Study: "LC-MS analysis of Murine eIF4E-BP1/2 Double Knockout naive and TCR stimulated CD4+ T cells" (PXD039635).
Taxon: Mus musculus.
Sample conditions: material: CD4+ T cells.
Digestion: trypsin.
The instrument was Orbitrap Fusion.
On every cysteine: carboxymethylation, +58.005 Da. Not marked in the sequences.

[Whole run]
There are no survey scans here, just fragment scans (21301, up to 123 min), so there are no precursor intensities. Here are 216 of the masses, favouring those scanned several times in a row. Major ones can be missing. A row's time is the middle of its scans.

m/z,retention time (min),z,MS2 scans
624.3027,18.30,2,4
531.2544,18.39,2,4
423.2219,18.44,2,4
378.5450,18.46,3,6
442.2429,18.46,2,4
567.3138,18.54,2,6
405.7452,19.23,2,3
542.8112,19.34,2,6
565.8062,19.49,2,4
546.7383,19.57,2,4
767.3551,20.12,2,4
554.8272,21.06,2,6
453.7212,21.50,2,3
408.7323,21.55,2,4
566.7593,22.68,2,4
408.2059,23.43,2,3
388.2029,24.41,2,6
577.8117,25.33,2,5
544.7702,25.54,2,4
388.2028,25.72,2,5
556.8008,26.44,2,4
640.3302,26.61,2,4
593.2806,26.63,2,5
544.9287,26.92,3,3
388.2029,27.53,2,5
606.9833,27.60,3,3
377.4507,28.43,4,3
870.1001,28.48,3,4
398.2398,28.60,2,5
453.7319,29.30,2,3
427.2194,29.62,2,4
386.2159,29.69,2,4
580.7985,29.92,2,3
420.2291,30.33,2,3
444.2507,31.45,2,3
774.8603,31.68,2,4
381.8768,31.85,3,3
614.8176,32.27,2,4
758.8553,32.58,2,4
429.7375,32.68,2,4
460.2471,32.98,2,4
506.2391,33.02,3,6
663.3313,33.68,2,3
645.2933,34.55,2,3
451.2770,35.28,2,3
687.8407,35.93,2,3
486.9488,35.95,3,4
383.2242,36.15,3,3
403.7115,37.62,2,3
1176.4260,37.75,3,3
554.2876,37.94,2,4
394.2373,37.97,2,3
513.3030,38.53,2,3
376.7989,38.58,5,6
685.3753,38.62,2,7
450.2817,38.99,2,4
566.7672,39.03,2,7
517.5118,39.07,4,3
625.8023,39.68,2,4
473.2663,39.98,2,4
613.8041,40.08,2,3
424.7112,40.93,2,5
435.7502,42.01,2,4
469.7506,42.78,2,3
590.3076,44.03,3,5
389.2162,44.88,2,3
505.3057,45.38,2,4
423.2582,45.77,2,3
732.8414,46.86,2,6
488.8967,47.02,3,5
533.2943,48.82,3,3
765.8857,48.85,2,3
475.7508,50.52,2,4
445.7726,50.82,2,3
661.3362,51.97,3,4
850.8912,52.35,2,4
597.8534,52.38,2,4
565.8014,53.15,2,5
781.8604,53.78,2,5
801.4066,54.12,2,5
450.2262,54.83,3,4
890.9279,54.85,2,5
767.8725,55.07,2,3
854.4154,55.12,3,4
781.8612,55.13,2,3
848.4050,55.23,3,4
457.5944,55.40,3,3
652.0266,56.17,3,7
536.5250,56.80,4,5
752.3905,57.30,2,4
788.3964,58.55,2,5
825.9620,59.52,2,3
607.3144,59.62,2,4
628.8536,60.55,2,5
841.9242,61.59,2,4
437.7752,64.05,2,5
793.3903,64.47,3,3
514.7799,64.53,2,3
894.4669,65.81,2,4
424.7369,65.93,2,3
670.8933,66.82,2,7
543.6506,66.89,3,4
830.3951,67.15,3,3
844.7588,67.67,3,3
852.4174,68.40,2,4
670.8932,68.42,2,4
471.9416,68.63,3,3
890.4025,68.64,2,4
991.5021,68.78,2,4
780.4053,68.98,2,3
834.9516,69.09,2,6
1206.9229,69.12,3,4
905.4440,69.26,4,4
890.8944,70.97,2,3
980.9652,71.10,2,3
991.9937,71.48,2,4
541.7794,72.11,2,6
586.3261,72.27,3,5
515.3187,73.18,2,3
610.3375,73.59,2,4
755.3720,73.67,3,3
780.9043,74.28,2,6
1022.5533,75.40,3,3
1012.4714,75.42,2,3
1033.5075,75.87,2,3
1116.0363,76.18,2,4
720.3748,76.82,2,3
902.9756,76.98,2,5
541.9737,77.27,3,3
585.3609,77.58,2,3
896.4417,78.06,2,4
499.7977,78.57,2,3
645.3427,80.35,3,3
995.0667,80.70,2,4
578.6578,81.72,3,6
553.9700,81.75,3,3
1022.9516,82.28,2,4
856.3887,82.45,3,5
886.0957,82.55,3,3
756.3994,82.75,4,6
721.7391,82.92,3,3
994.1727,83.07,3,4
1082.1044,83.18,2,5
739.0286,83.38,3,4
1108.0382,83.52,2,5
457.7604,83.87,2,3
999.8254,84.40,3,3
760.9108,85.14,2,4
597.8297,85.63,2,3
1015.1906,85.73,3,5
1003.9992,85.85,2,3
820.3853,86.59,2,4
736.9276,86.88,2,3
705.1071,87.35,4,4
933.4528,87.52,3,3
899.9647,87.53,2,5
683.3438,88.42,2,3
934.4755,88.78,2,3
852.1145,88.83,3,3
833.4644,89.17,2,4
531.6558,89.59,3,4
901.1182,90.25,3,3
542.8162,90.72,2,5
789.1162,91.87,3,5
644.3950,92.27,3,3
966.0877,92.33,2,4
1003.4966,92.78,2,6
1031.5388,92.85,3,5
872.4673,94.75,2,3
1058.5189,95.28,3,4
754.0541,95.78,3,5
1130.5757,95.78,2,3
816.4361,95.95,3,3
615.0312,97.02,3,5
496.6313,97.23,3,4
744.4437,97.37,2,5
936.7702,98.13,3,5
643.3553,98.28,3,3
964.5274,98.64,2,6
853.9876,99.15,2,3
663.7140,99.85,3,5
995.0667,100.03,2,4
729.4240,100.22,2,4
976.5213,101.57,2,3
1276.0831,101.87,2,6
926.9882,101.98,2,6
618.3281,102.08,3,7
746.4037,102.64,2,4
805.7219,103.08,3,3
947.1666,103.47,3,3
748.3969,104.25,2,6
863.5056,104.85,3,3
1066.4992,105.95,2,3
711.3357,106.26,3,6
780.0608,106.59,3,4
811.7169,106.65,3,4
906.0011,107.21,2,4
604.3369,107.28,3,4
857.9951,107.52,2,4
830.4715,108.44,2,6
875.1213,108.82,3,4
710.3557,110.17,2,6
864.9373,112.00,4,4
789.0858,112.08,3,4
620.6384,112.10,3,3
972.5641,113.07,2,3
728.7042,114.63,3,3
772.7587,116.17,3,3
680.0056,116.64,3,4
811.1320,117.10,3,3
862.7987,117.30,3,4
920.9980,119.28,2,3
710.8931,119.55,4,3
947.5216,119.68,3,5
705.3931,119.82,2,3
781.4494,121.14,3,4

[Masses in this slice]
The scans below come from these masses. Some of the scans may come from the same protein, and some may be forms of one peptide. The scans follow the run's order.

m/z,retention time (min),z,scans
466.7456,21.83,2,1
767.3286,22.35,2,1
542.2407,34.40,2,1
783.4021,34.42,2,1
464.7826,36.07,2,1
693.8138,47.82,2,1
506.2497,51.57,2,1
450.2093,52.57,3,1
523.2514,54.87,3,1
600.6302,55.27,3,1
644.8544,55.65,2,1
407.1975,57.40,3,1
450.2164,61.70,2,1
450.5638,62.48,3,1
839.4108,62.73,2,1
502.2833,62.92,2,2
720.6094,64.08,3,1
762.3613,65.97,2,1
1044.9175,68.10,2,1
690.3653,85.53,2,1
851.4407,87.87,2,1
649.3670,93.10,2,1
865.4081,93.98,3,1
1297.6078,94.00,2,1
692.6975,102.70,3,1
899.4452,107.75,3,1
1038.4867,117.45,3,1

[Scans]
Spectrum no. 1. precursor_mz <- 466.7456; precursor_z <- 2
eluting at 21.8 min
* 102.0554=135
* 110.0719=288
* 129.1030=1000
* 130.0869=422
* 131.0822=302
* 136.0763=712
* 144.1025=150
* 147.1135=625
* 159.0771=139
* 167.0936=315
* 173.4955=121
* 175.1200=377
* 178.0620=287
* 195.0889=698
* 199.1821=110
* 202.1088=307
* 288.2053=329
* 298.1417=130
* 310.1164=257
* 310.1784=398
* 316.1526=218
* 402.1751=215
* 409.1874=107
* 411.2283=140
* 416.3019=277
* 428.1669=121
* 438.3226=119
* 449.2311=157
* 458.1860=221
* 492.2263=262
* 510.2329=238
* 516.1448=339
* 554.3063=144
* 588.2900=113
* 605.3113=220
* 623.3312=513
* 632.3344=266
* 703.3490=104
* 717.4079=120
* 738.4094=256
Leading candidate: GHDVTIYK (99%)
Peak assignments: {"110.0719": "imm. H", "129.1030": "y1-H2O", "130.0869": "y1-NH3", "136.0763": "imm. Y", "147.1135": "y1", "167.0936": "a2", "195.0889": "b2", "298.1417": "int DVT-H2O", "310.1164": "b3", "310.1784": "y2", "316.1526": "int DVT", "409.1874": "b4", "492.2263": "b5-H2O", "510.2329": "b5", "605.3113": "b6-H2O", "738.4094": "y6"}

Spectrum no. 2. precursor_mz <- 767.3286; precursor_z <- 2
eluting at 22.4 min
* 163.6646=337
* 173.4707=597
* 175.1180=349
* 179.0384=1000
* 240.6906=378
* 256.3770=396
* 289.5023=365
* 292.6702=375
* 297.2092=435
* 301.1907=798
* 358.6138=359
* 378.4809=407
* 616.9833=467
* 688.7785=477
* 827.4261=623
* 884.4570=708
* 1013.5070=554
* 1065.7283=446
Leading candidate: CNTGSEGPEAQTPGK (90%)
Peak assignments: {"301.1907": "y3", "827.4261": "y8", "884.4570": "y9", "1013.5070": "y10"}

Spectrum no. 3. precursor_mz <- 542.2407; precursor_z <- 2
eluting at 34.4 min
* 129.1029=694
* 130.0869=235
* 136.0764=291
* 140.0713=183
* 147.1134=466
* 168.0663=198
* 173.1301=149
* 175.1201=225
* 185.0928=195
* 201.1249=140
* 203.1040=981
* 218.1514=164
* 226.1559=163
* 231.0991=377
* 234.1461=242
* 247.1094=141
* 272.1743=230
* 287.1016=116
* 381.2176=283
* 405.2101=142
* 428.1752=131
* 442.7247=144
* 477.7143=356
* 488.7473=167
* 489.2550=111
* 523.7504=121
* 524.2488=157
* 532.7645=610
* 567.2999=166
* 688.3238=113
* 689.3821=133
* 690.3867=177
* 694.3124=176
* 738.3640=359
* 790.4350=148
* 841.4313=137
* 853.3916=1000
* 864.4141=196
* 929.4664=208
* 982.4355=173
Leading candidate: TEDGNWYAK (99%)
Peak assignments: {"129.1029": "y1-H2O", "130.0869": "y1-NH3", "136.0764": "imm. Y", "147.1134": "y1", "201.1249": "y2-NH3", "203.1040": "a2", "218.1514": "y2", "231.0991": "b2", "287.1016": "int DGN", "381.2176": "y3", "567.2999": "y4", "738.3640": "y6", "853.3916": "y7", "982.4355": "y8"}

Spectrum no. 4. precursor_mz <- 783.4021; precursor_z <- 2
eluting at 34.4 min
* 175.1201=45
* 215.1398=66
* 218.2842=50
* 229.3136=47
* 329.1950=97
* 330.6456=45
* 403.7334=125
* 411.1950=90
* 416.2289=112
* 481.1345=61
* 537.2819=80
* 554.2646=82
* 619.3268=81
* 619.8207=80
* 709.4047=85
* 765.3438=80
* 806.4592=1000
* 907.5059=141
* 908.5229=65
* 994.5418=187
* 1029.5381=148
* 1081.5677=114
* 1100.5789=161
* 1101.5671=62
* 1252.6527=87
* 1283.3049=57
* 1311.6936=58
Leading candidate: ELAGNSSTPPPVSPGR (99%)
Peak assignments: {"175.1201": "y1", "215.1398": "a2", "329.1950": "y3", "403.7334": "y8^2+", "416.2289": "y4", "554.2646": "b6-H2O", "709.4047": "y7", "806.4592": "y8", "907.5059": "y9", "994.5418": "y10", "1081.5677": "y11"}

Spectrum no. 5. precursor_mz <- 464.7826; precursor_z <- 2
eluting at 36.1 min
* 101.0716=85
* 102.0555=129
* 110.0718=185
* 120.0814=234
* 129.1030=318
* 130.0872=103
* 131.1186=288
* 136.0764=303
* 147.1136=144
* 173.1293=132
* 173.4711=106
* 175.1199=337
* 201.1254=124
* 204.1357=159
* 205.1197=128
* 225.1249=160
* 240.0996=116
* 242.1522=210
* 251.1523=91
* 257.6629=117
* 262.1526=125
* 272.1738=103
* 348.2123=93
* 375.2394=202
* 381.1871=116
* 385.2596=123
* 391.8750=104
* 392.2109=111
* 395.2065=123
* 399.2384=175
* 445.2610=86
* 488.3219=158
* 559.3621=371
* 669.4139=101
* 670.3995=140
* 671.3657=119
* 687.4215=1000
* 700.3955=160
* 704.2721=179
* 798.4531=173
Leading candidate: LQQALLSR (99%)
Peak assignments: {"101.0716": "imm. Q", "173.1293": "int LS-CO", "175.1199": "y1", "201.1254": "int LS", "225.1249": "b2-NH3", "242.1522": "b2", "262.1526": "y2", "375.2394": "y3", "399.2384": "y7-H2O^2+", "488.3219": "y4", "559.3621": "y5", "669.4139": "y6-H2O", "670.3995": "y6-NH3", "687.4215": "y6", "798.4531": "y7-NH3"}

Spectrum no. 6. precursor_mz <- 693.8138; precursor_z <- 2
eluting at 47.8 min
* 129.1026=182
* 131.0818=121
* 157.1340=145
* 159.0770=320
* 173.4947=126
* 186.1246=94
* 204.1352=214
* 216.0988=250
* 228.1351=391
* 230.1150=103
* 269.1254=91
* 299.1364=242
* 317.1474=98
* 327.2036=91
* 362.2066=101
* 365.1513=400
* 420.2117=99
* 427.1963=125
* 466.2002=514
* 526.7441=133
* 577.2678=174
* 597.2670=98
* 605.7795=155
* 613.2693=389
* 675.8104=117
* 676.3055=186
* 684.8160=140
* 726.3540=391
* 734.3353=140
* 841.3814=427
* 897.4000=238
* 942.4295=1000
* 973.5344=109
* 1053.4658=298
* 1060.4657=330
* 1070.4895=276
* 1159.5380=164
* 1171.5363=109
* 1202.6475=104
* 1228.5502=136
Leading candidate: TGGTQTDLFTCGK (99%)
Peak assignments: {"129.1026": "y1-H2O", "131.0818": "a2", "159.0770": "b2", "186.1246": "y2-H2O", "204.1352": "y2", "216.0988": "b3", "230.1150": "int TQ", "299.1364": "b4-H2O", "317.1474": "b4", "362.2066": "int LFT", "365.1513": "y3", "427.1963": "b5-H2O", "466.2002": "y4", "526.7441": "y9-H2O^2+", "577.2678": "y10-H2O^2+", "605.7795": "y11-H2O^2+", "613.2693": "y5", "684.8160": "precursor-H2O^2+", "726.3540": "y6", "841.3814": "y7", "942.4295": "y8", "1053.4658": "y9-NH3", "1070.4895": "y9", "1171.5363": "y10", "1228.5502": "y11"}

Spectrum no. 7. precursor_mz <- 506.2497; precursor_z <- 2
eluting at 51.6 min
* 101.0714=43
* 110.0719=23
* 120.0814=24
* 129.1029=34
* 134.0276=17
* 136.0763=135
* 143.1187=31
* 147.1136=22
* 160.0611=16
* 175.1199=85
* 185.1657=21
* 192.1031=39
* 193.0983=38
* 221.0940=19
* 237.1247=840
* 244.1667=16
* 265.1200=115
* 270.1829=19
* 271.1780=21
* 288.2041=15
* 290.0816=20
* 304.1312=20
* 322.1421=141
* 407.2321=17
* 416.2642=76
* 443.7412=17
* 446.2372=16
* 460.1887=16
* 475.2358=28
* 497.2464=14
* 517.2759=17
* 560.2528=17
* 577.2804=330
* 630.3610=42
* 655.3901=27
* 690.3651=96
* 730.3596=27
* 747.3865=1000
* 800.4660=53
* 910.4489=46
Leading candidate: TYGICGAIR (99%)
Peak assignments: {"136.0763": "imm. Y", "175.1199": "y1", "193.0983": "int YG-CO", "221.0940": "int YG", "237.1247": "a2", "265.1200": "b2", "271.1780": "y2-NH3", "288.2041": "y2", "290.0816": "int CGA", "304.1312": "b3-H2O", "322.1421": "b3", "416.2642": "y4", "497.2464": "precursor-H2O^2+", "560.2528": "y5-NH3", "577.2804": "y5", "690.3651": "y6", "730.3596": "y7-NH3", "747.3865": "y7", "910.4489": "y8"}

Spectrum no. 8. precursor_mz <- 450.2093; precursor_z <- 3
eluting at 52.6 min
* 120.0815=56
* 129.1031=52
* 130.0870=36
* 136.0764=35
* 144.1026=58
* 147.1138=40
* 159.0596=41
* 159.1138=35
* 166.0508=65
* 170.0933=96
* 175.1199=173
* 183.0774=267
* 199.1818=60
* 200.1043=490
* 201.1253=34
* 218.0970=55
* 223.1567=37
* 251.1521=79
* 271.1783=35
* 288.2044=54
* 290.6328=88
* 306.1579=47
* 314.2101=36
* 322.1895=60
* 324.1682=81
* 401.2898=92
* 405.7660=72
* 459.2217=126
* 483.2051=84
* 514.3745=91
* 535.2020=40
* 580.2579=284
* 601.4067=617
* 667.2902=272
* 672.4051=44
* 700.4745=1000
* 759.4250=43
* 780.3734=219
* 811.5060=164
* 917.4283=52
Leading candidate: NMSVHLSPCFR (99%)
Peak assignments: {"120.0815": "imm. F", "175.1199": "y1", "218.0970": "a2", "290.6328": "y4^2+", "306.1579": "int SVH-H2O", "322.1895": "y2", "324.1682": "int SVH", "459.2217": "y7^2+", "483.2051": "y3", "580.2579": "y4", "667.2902": "y5", "780.3734": "y6", "917.4283": "y7"}
Apparently also in the isolation window: AQVSLLIR (2+, m/z 450.29): b2 200.1043, y2 288.2044, y3 401.2898, y4 514.3745, y5 601.4067, y6 700.4745

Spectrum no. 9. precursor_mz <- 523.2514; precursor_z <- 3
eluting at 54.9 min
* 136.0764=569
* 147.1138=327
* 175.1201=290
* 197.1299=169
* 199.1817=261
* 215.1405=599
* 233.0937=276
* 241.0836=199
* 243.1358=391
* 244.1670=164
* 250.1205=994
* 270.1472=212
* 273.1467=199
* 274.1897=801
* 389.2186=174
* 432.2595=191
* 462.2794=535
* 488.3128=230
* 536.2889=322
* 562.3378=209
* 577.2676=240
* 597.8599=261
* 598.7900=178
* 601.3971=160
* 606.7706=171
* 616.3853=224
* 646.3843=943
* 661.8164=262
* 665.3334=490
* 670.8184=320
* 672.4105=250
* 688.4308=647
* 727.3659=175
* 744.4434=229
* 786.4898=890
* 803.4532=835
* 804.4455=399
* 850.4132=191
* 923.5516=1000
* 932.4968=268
Leading candidate: CKDVLTGQEFDVR (90%)
Peak assignments: {"175.1201": "y1", "274.1897": "y2", "389.2186": "y3", "536.2889": "y4", "665.3334": "y5", "850.4132": "y7"}

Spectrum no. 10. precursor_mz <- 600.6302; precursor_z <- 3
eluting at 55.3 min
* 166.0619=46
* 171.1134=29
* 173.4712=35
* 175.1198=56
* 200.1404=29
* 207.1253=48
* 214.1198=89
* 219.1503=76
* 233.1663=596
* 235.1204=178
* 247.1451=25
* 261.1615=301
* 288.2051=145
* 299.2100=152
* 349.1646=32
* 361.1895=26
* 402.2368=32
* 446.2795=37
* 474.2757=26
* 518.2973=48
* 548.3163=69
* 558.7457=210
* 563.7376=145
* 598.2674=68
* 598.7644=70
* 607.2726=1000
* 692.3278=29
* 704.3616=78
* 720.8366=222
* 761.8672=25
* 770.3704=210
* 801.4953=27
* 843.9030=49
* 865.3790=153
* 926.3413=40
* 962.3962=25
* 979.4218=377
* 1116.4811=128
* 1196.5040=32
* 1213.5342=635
Leading candidate: IFVGGIPHNCGETELR (99%)
Peak assignments: {"171.1134": "int GI", "175.1198": "y1", "207.1253": "int PH-CO", "214.1198": "int VGG", "219.1503": "int FV-CO", "233.1663": "a2", "235.1204": "int PH", "247.1451": "int FV", "261.1615": "b2", "288.2051": "y2", "349.1646": "int PHN", "361.1895": "int FVGG", "402.2368": "b8-H2O^2+", "446.2795": "a5", "474.2757": "b5", "518.2973": "y4", "558.7457": "y9^2+", "598.2674": "y10-H2O^2+", "598.7644": "y10-H2O^2+ iso1", "607.2726": "y10^2+", "692.3278": "b13^2+", "704.3616": "y6", "720.8366": "y13^2+", "770.3704": "y14^2+", "843.9030": "y15^2+", "865.3790": "y7", "962.3962": "y8-NH3", "979.4218": "y8", "1116.4811": "y9", "1196.5040": "y10-NH3", "1213.5342": "y10"}

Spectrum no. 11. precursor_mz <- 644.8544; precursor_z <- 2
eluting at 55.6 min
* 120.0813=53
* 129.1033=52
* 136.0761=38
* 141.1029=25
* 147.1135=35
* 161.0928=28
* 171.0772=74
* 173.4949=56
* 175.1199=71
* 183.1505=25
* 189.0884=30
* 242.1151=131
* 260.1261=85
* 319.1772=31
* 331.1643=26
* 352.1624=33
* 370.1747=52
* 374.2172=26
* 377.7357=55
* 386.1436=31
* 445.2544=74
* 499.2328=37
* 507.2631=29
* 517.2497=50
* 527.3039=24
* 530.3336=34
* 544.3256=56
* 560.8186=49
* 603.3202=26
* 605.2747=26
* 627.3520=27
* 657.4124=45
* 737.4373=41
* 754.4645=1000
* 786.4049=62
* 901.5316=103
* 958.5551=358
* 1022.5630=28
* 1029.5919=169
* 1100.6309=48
Leading candidate: TSAAGFPLVAAQR (99%)
Peak assignments: {"120.0813": "imm. F", "161.0928": "a2", "171.0772": "b2-H2O", "175.1199": "y1", "189.0884": "b2", "242.1151": "b3-H2O", "260.1261": "b3", "331.1643": "b4", "370.1747": "b5-H2O", "374.2172": "y3", "377.7357": "y7^2+", "445.2544": "y4", "517.2497": "b6-H2O", "544.3256": "y5", "657.4124": "y6", "737.4373": "y7-NH3", "754.4645": "y7", "901.5316": "y8", "958.5551": "y9", "1029.5919": "y10", "1100.6309": "y11"}

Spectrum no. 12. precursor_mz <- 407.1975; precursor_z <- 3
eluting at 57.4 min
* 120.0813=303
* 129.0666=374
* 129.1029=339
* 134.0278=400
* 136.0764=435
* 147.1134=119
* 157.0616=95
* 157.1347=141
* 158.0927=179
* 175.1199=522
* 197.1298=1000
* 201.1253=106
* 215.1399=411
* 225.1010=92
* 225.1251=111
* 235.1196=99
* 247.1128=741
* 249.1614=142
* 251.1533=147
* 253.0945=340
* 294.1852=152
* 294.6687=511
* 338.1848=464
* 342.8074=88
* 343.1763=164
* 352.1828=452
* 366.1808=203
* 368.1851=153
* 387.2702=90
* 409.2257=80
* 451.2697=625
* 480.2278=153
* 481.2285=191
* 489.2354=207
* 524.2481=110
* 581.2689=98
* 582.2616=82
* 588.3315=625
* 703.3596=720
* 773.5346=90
Leading candidate: EICLDHLYR (99%)
Peak assignments: {"136.0764": "imm. Y", "158.0927": "y1-NH3", "175.1199": "y1", "215.1399": "a2", "225.1010": "int DH-CO", "225.1251": "b2-H2O", "251.1533": "int HL", "253.0945": "int DH", "294.6687": "y4^2+", "338.1848": "y2", "343.1763": "y5-H2O^2+", "352.1828": "y5^2+", "366.1808": "int LDH", "451.2697": "y3", "480.2278": "y7-H2O^2+", "489.2354": "y7^2+", "588.3315": "y4", "703.3596": "y5"}

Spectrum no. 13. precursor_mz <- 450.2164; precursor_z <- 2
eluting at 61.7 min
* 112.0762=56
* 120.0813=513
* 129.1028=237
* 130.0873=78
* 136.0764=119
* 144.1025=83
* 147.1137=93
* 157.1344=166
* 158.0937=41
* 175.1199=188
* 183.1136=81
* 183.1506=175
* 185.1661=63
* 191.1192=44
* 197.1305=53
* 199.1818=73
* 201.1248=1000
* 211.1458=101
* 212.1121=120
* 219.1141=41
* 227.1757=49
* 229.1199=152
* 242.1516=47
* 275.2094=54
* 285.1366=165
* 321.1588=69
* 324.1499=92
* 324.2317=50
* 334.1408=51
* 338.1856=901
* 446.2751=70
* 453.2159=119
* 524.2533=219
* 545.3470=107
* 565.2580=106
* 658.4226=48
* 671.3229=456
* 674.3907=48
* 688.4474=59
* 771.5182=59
Leading candidate: DLFADYR (99%)
Peak assignments: {"120.0813": "imm. F", "136.0764": "imm. Y", "158.0937": "y1-NH3", "175.1199": "y1", "191.1192": "int FA-CO", "201.1248": "a2", "219.1141": "int FA", "229.1199": "b2", "321.1588": "y2-NH3", "334.1408": "int FAD", "338.1856": "y2", "453.2159": "y3", "524.2533": "y4", "671.3229": "y5"}

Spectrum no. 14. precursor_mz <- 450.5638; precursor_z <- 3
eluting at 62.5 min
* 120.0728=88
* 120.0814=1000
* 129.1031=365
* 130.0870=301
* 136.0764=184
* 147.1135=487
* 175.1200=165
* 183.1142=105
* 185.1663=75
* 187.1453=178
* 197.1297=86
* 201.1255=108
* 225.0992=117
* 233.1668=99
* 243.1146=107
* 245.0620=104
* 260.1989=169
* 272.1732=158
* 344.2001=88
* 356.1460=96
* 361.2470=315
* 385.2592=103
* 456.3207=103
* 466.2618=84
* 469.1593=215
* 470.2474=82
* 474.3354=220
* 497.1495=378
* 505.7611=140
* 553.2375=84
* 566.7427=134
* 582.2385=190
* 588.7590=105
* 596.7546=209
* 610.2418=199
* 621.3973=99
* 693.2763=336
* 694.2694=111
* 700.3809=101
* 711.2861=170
Leading candidate: ECSHITFLTIK (99%)
Peak assignments: {"120.0814": "imm. F", "129.1031": "y1-H2O", "130.0870": "y1-NH3", "147.1135": "y1", "225.0992": "int SH", "260.1989": "y2", "356.1460": "b6-H2O^2+", "361.2470": "y3", "456.3207": "y4-H2O", "474.3354": "y4", "497.1495": "b4-H2O", "610.2418": "b5-H2O", "621.3973": "y5", "711.2861": "b6-H2O"}

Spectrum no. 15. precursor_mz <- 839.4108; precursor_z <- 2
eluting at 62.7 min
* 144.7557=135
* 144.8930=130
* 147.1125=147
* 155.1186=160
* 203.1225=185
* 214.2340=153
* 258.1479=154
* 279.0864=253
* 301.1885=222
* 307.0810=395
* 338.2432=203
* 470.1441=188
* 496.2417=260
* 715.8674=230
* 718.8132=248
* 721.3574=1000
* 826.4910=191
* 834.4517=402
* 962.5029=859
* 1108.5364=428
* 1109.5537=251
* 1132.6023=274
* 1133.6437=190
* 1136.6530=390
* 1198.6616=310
Leading candidate: VMEDAGLGALPQYGEK (90%)
Peak assignments: {"147.1125": "y1", "203.1225": "a2", "258.1479": "y2-H2O", "496.2417": "y4", "721.3574": "y6", "834.4517": "y7", "962.5029": "y9", "1132.6023": "y11"}

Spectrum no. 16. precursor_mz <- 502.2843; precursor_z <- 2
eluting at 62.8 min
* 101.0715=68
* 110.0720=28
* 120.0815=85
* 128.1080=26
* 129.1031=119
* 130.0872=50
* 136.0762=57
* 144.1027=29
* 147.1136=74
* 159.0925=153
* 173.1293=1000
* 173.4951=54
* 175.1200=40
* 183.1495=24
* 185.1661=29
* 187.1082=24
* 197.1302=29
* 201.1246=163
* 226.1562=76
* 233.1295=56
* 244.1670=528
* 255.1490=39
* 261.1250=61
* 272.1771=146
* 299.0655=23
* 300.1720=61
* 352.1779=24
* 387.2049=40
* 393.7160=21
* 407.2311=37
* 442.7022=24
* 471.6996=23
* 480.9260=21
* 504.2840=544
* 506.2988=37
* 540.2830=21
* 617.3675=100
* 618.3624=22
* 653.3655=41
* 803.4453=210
Leading candidate: TVWIPYPK (99%)
Peak assignments: {"129.1031": "y1-H2O", "130.0872": "y1-NH3", "136.0762": "imm. Y", "147.1136": "y1", "159.0925": "imm. W", "173.1293": "a2", "201.1246": "b2", "226.1562": "y2-H2O", "233.1295": "int PY-CO", "244.1670": "y2", "261.1250": "int PY", "272.1771": "int WI-CO", "300.1720": "int WI", "387.2049": "b3", "393.7160": "y6-NH3^2+", "407.2311": "y3", "504.2840": "y4", "617.3675": "y5", "803.4453": "y6"}

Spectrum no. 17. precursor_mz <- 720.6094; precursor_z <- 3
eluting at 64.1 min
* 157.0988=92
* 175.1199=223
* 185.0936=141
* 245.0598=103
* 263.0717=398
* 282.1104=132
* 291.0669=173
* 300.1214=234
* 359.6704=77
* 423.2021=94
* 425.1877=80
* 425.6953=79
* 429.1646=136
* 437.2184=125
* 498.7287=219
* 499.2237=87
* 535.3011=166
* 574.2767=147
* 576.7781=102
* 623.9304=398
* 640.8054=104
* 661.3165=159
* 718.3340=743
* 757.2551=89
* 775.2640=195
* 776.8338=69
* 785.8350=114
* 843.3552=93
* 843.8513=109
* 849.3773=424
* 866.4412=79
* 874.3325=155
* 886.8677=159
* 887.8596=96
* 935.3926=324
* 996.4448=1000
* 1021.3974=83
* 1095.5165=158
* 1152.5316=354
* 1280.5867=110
Leading candidate: ECPSDECGAGVFMGSHFDR (99%)
Peak assignments: {"157.0988": "int GV", "175.1199": "y1", "185.0936": "int PS", "263.0717": "a2", "282.1104": "int PSD-H2O", "291.0669": "b2", "300.1214": "int PSD", "359.6704": "y6^2+", "425.1877": "y7^2+", "429.1646": "int PSDE", "437.2184": "y3", "498.7287": "y8^2+", "574.2767": "y4", "576.7781": "y10^2+", "623.9304": "y17^3+", "640.8054": "y12^2+", "661.3165": "y5", "718.3340": "y6", "776.8338": "y14-H2O^2+", "785.8350": "y14^2+", "843.3552": "y15^2+", "843.8513": "y15^2+ iso1", "849.3773": "y7", "886.8677": "y16^2+", "935.3926": "y17^2+", "996.4448": "y8", "1095.5165": "y9", "1152.5316": "y10", "1280.5867": "y12"}

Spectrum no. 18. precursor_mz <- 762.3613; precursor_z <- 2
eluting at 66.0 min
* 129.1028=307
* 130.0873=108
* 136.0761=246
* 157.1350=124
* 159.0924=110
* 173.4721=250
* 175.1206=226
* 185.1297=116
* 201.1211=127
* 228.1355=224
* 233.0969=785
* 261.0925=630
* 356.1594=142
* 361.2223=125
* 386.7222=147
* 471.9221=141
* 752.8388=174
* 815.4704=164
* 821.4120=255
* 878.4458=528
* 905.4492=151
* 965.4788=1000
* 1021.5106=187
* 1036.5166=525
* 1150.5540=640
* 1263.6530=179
Leading candidate: CVINASGPFTDSVR (99%)
Peak assignments: {"175.1206": "y1", "228.1355": "int IN", "233.0969": "a2", "261.0925": "b2", "361.2223": "y3", "878.4458": "y8", "965.4788": "y9", "1036.5166": "y10", "1150.5540": "y11", "1263.6530": "y12"}

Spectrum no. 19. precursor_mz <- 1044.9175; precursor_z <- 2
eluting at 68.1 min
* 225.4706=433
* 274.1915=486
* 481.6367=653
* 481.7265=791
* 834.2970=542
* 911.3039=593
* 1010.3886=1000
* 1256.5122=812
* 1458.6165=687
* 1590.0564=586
Leading candidate: SADEPMTTFVVCNECGNR (60%)
Peak assignments: {"911.3039": "y7", "1256.5122": "y10", "1458.6165": "y12"}

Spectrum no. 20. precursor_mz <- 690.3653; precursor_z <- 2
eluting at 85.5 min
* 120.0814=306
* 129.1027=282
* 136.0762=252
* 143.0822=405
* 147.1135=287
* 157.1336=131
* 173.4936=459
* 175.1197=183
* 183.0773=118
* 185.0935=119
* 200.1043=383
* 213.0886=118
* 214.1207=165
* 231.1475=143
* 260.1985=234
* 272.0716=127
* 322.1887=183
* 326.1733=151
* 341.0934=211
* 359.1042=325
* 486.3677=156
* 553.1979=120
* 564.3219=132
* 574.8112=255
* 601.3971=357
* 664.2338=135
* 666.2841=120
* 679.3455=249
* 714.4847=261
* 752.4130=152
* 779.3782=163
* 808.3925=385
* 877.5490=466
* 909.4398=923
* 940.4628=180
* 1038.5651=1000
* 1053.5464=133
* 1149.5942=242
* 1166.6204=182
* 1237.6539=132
Leading candidate: AAAQCYIDLIIK (99%)
Peak assignments: {"129.1027": "y1-H2O", "136.0762": "imm. Y", "143.0822": "b2", "147.1135": "y1", "200.1043": "int AQ", "214.1207": "b3", "260.1985": "y2", "486.3677": "y4", "553.1979": "int CYID", "574.8112": "y9-H2O^2+", "601.3971": "y5", "714.4847": "y6", "877.5490": "y7", "1038.5651": "y8", "1149.5942": "y9-NH3", "1166.6204": "y9", "1237.6539": "y10"}

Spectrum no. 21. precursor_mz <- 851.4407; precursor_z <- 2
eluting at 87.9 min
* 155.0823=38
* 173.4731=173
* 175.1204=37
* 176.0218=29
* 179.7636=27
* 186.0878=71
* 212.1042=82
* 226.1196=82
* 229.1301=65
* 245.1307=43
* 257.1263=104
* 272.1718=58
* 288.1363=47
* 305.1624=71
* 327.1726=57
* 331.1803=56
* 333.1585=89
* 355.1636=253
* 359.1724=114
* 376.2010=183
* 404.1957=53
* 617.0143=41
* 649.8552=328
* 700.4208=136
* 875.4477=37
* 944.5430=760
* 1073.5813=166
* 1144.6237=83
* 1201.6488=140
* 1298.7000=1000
Leading candidate: GGAFAPGAEPFPALFPR (99%)
Peak assignments: {"155.0823": "int PG", "175.1204": "y1", "186.0878": "b3", "226.1196": "int APG", "245.1307": "int PF", "272.1718": "y2", "305.1624": "a4", "333.1585": "b4", "355.1636": "int PGAE", "376.2010": "a5", "404.1957": "b5", "649.8552": "y12^2+", "700.4208": "y6", "944.5430": "y8", "1073.5813": "y9", "1144.6237": "y10", "1201.6488": "y11", "1298.7000": "y12"}

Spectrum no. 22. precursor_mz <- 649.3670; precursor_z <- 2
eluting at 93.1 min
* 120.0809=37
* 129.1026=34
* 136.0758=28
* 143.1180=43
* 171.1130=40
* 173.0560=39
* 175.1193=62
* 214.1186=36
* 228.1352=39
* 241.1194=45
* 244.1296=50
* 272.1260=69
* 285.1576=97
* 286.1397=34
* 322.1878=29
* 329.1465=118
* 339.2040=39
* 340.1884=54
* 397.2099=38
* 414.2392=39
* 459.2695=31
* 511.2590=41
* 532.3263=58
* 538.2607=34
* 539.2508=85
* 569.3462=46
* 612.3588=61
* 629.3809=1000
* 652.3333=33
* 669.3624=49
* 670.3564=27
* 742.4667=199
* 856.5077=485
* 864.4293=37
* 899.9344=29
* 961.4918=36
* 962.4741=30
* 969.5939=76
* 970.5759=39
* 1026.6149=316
Leading candidate: DGVGLNLPPLFR (99%)
Peak assignments: {"120.0809": "imm. F", "143.1180": "int GL-CO", "171.1130": "int GL", "173.0560": "b2", "175.1193": "y1", "214.1186": "int GVG", "228.1352": "int LN", "244.1296": "a3", "272.1260": "b3", "285.1576": "int GLN", "322.1878": "y2", "329.1465": "b4", "532.3263": "y4", "538.2607": "b6-H2O", "539.2508": "b6-NH3", "612.3588": "y5-NH3", "629.3809": "y5", "652.3333": "b7-NH3", "669.3624": "b7", "742.4667": "y6", "856.5077": "y7", "969.5939": "y8", "1026.6149": "y9"}

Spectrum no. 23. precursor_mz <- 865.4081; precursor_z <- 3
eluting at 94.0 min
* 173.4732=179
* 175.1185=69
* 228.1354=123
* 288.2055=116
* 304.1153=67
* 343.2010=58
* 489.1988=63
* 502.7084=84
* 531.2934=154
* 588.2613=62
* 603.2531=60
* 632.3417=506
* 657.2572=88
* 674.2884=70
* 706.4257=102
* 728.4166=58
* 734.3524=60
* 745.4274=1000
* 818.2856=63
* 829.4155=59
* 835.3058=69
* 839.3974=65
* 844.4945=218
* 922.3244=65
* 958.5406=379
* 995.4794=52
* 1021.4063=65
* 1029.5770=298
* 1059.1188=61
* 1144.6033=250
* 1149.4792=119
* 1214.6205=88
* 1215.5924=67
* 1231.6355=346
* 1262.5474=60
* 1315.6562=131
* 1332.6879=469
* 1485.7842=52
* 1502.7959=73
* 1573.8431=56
Leading candidate: LNEDMACSVAGITSDANVLTNELR (99%)
Peak assignments: {"175.1185": "y1", "228.1354": "b2", "288.2055": "y2", "304.1153": "int TSD", "343.2010": "int AGIT", "531.2934": "y4", "603.2531": "b5", "632.3417": "y5", "657.2572": "b6-NH3", "674.2884": "b6", "745.4274": "y6", "818.2856": "b7-NH3", "835.3058": "b7", "844.4945": "y7", "958.5406": "y8", "1021.4063": "b9", "1029.5770": "y9", "1144.6033": "y10", "1214.6205": "y11-NH3", "1231.6355": "y11", "1262.5474": "b12", "1315.6562": "y12-NH3", "1332.6879": "y12", "1485.7842": "y14-NH3", "1502.7959": "y14", "1573.8431": "y15"}

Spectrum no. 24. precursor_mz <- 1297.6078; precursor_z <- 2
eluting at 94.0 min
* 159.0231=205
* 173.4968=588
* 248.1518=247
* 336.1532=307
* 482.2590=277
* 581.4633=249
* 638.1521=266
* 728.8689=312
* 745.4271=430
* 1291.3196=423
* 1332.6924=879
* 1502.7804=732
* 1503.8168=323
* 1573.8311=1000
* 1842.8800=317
Same neutral mass as scan 23, at another charge and at about the same time. Recurring here: that scan's y6, y12, y14 and y15.
Leading candidate: LNEDMACSVAGITSDANVLTNELR (60%)
Peak assignments: {"745.4271": "y6", "1332.6924": "y12", "1502.7804": "y14", "1573.8311": "y15"}

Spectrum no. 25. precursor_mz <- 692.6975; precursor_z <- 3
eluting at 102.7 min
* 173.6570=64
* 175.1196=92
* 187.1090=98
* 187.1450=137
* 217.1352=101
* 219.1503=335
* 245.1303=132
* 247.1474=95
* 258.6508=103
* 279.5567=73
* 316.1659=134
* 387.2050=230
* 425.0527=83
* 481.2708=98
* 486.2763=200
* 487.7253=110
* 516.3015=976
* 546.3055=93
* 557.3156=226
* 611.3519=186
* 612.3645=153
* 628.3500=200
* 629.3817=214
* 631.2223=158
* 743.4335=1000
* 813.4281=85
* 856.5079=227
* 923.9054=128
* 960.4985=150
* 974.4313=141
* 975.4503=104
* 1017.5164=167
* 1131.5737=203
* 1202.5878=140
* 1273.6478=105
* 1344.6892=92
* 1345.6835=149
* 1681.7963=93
Leading candidate: FVPFAAVAAANCINIPLMR (99%)
Peak assignments: {"175.1196": "y1", "217.1352": "int PF-CO", "219.1503": "a2", "245.1303": "int PF", "247.1474": "b2", "258.6508": "y4^2+", "316.1659": "int PFA", "387.2050": "int PFAA", "486.2763": "int PFAAV", "516.3015": "y4", "612.3645": "y5-NH3", "629.3817": "y5", "743.4335": "y6", "856.5079": "y7", "1017.5164": "y8", "1131.5737": "y9", "1202.5878": "y10", "1273.6478": "y11", "1344.6892": "y12", "1345.6835": "y12 iso1"}

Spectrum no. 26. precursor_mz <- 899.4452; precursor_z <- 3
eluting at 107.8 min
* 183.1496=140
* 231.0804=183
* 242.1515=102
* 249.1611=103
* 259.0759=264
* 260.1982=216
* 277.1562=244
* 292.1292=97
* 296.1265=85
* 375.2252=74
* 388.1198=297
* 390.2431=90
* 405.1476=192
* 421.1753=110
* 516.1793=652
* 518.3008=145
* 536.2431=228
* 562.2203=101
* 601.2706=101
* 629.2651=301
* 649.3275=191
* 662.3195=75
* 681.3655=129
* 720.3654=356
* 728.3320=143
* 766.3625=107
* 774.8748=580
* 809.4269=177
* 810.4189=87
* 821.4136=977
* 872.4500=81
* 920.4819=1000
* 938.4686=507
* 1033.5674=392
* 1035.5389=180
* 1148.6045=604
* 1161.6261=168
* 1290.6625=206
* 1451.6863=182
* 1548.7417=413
Leading candidate: YLLQYQEPIPCEQLVTALCDIK (99%)
Peak assignments: {"231.0804": "int PC-CO", "242.1515": "int LQ", "249.1611": "a2", "259.0759": "int PC", "260.1982": "y2", "277.1562": "b2", "292.1292": "int QY", "375.2252": "y3", "388.1198": "int PCE", "390.2431": "b3", "421.1753": "int YQE", "516.1793": "int PCEQ", "518.3008": "b4", "536.2431": "y4", "629.2651": "int PCEQL", "649.3275": "y5", "681.3655": "b5", "720.3654": "y6", "728.3320": "int PCEQLV", "766.3625": "y13-NH3^2+", "774.8748": "y13^2+", "809.4269": "b6", "821.4136": "y7", "920.4819": "y8", "938.4686": "b7", "1033.5674": "y9", "1148.6045": "b9", "1161.6261": "y10", "1290.6625": "y11", "1451.6863": "y12", "1548.7417": "y13"}

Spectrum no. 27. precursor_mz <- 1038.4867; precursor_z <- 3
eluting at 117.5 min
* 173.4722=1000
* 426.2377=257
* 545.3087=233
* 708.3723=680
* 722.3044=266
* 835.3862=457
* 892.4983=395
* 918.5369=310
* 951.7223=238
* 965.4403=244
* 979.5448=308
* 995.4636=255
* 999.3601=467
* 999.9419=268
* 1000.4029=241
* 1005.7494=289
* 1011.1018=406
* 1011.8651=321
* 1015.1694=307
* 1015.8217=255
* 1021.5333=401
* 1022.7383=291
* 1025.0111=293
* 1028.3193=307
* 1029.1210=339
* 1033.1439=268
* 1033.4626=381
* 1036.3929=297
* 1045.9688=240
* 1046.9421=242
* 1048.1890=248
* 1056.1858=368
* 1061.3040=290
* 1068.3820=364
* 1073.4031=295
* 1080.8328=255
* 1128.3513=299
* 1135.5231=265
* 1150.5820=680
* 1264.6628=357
Leading candidate: TGDDYVAIGADEEELGSQIEEAIYQEIR (90%)
Peak assignments: {"545.3087": "y4", "708.3723": "y5", "722.3044": "b7", "835.3862": "b8", "892.4983": "y7", "1021.5333": "y8", "1150.5820": "y9"}

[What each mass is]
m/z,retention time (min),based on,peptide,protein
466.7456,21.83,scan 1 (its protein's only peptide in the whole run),GHDVTIYK,Vsir (rests on one peptide)
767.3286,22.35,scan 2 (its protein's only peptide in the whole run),CNTGSEGPEAQTPGK,Pitpnm1 (rests on one peptide)
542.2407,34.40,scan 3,TEDGNWYAK,Slfn5
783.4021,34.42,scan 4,ELAGNSSTPPPVSPGR,Bcl11b
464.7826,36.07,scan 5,LQQALLSR,Abraxas2
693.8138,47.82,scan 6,TGGTQTDLFTCGK,Tcea1
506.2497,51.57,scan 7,TYGICGAIR,Rps21
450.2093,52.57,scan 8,NMSVHLSPCFR,Rps11
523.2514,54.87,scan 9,CKDVLTGQEFDVR,Gpd2
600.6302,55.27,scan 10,IFVGGIPHNCGETELR,Dazap1
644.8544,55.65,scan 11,TSAAGFPLVAAQR,Zc3hav1
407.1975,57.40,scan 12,EICLDHLYR,Zc3hav1
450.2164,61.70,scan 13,DLFADYR,Slfn5
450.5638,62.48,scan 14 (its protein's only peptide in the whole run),ECSHITFLTIK,Ctsa (rests on one peptide)
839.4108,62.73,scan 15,VMEDAGLGALPQYGEK,Bcl11b
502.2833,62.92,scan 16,TVWIPYPK,Dpp4
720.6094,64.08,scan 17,ECPSDECGAGVFMGSHFDR,Rps27a
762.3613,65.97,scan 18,CVINASGPFTDSVR,Gpd2
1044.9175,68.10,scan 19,SADEPMTTFVVCNECGNR (uncertain),"Tcea1, if the peptide is right"
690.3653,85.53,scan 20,AAAQCYIDLIIK,Copb1
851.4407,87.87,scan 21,GGAFAPGAEPFPALFPR,Bcl11b
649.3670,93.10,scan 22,DGVGLNLPPLFR,Slfn5
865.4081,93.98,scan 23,LNEDMACSVAGITSDANVLTNELR,Psma4
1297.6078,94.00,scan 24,LNEDMACSVAGITSDANVLTNELR (uncertain),"Psma4, if the peptide is right"
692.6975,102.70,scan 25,FVPFAAVAAANCINIPLMR,Sfxn1 (or a close relative)
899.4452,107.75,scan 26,YLLQYQEPIPCEQLVTALCDIK,Psma4
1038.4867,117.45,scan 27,TGDDYVAIGADEEELGSQIEEAIYQEIR,Tcea1

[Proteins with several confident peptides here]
- Scans 3, 13 and 22: 3 peptides of Schlafen family member 5 (Slfn5, Q8CBA2). These scans cover residues 72-83, 391-397 and 650-658 of its 884 residues.
- Scans 4, 15 and 21: 3 peptides of B-cell lymphoma/leukemia 11B (Bcl11b, Q99PV8). These scans cover residues 369-384, 594-609 and 641-657 of its 884 residues.
- Scans 6 and 27: 2 peptides of Transcription elongation factor A protein 1 (Tcea1, P10711). These scans cover residues 154-181 and 253-265 of its 301 residues. Scan 19 may belong here too.
- Scans 9 and 18: 2 peptides of Glycerol-3-phosphate dehydrogenase, mitochondrial (Gpd2, Q64521). These scans cover residues 270-282 and 285-298 of its 727 residues.
- Scans 11 and 12: 2 peptides of Zinc finger CCCH-type antiviral protein 1 (Zc3hav1, Q3UPF5). These scans cover residues 349-361 and 602-610 of its 946 residues.
- Scans 23 and 26: 2 peptides of Proteasome subunit alpha type-4 (Psma4, Q9R1P0). These scans cover residues 68-91 and 97-118 of its 261 residues. Scan 24 may belong here too.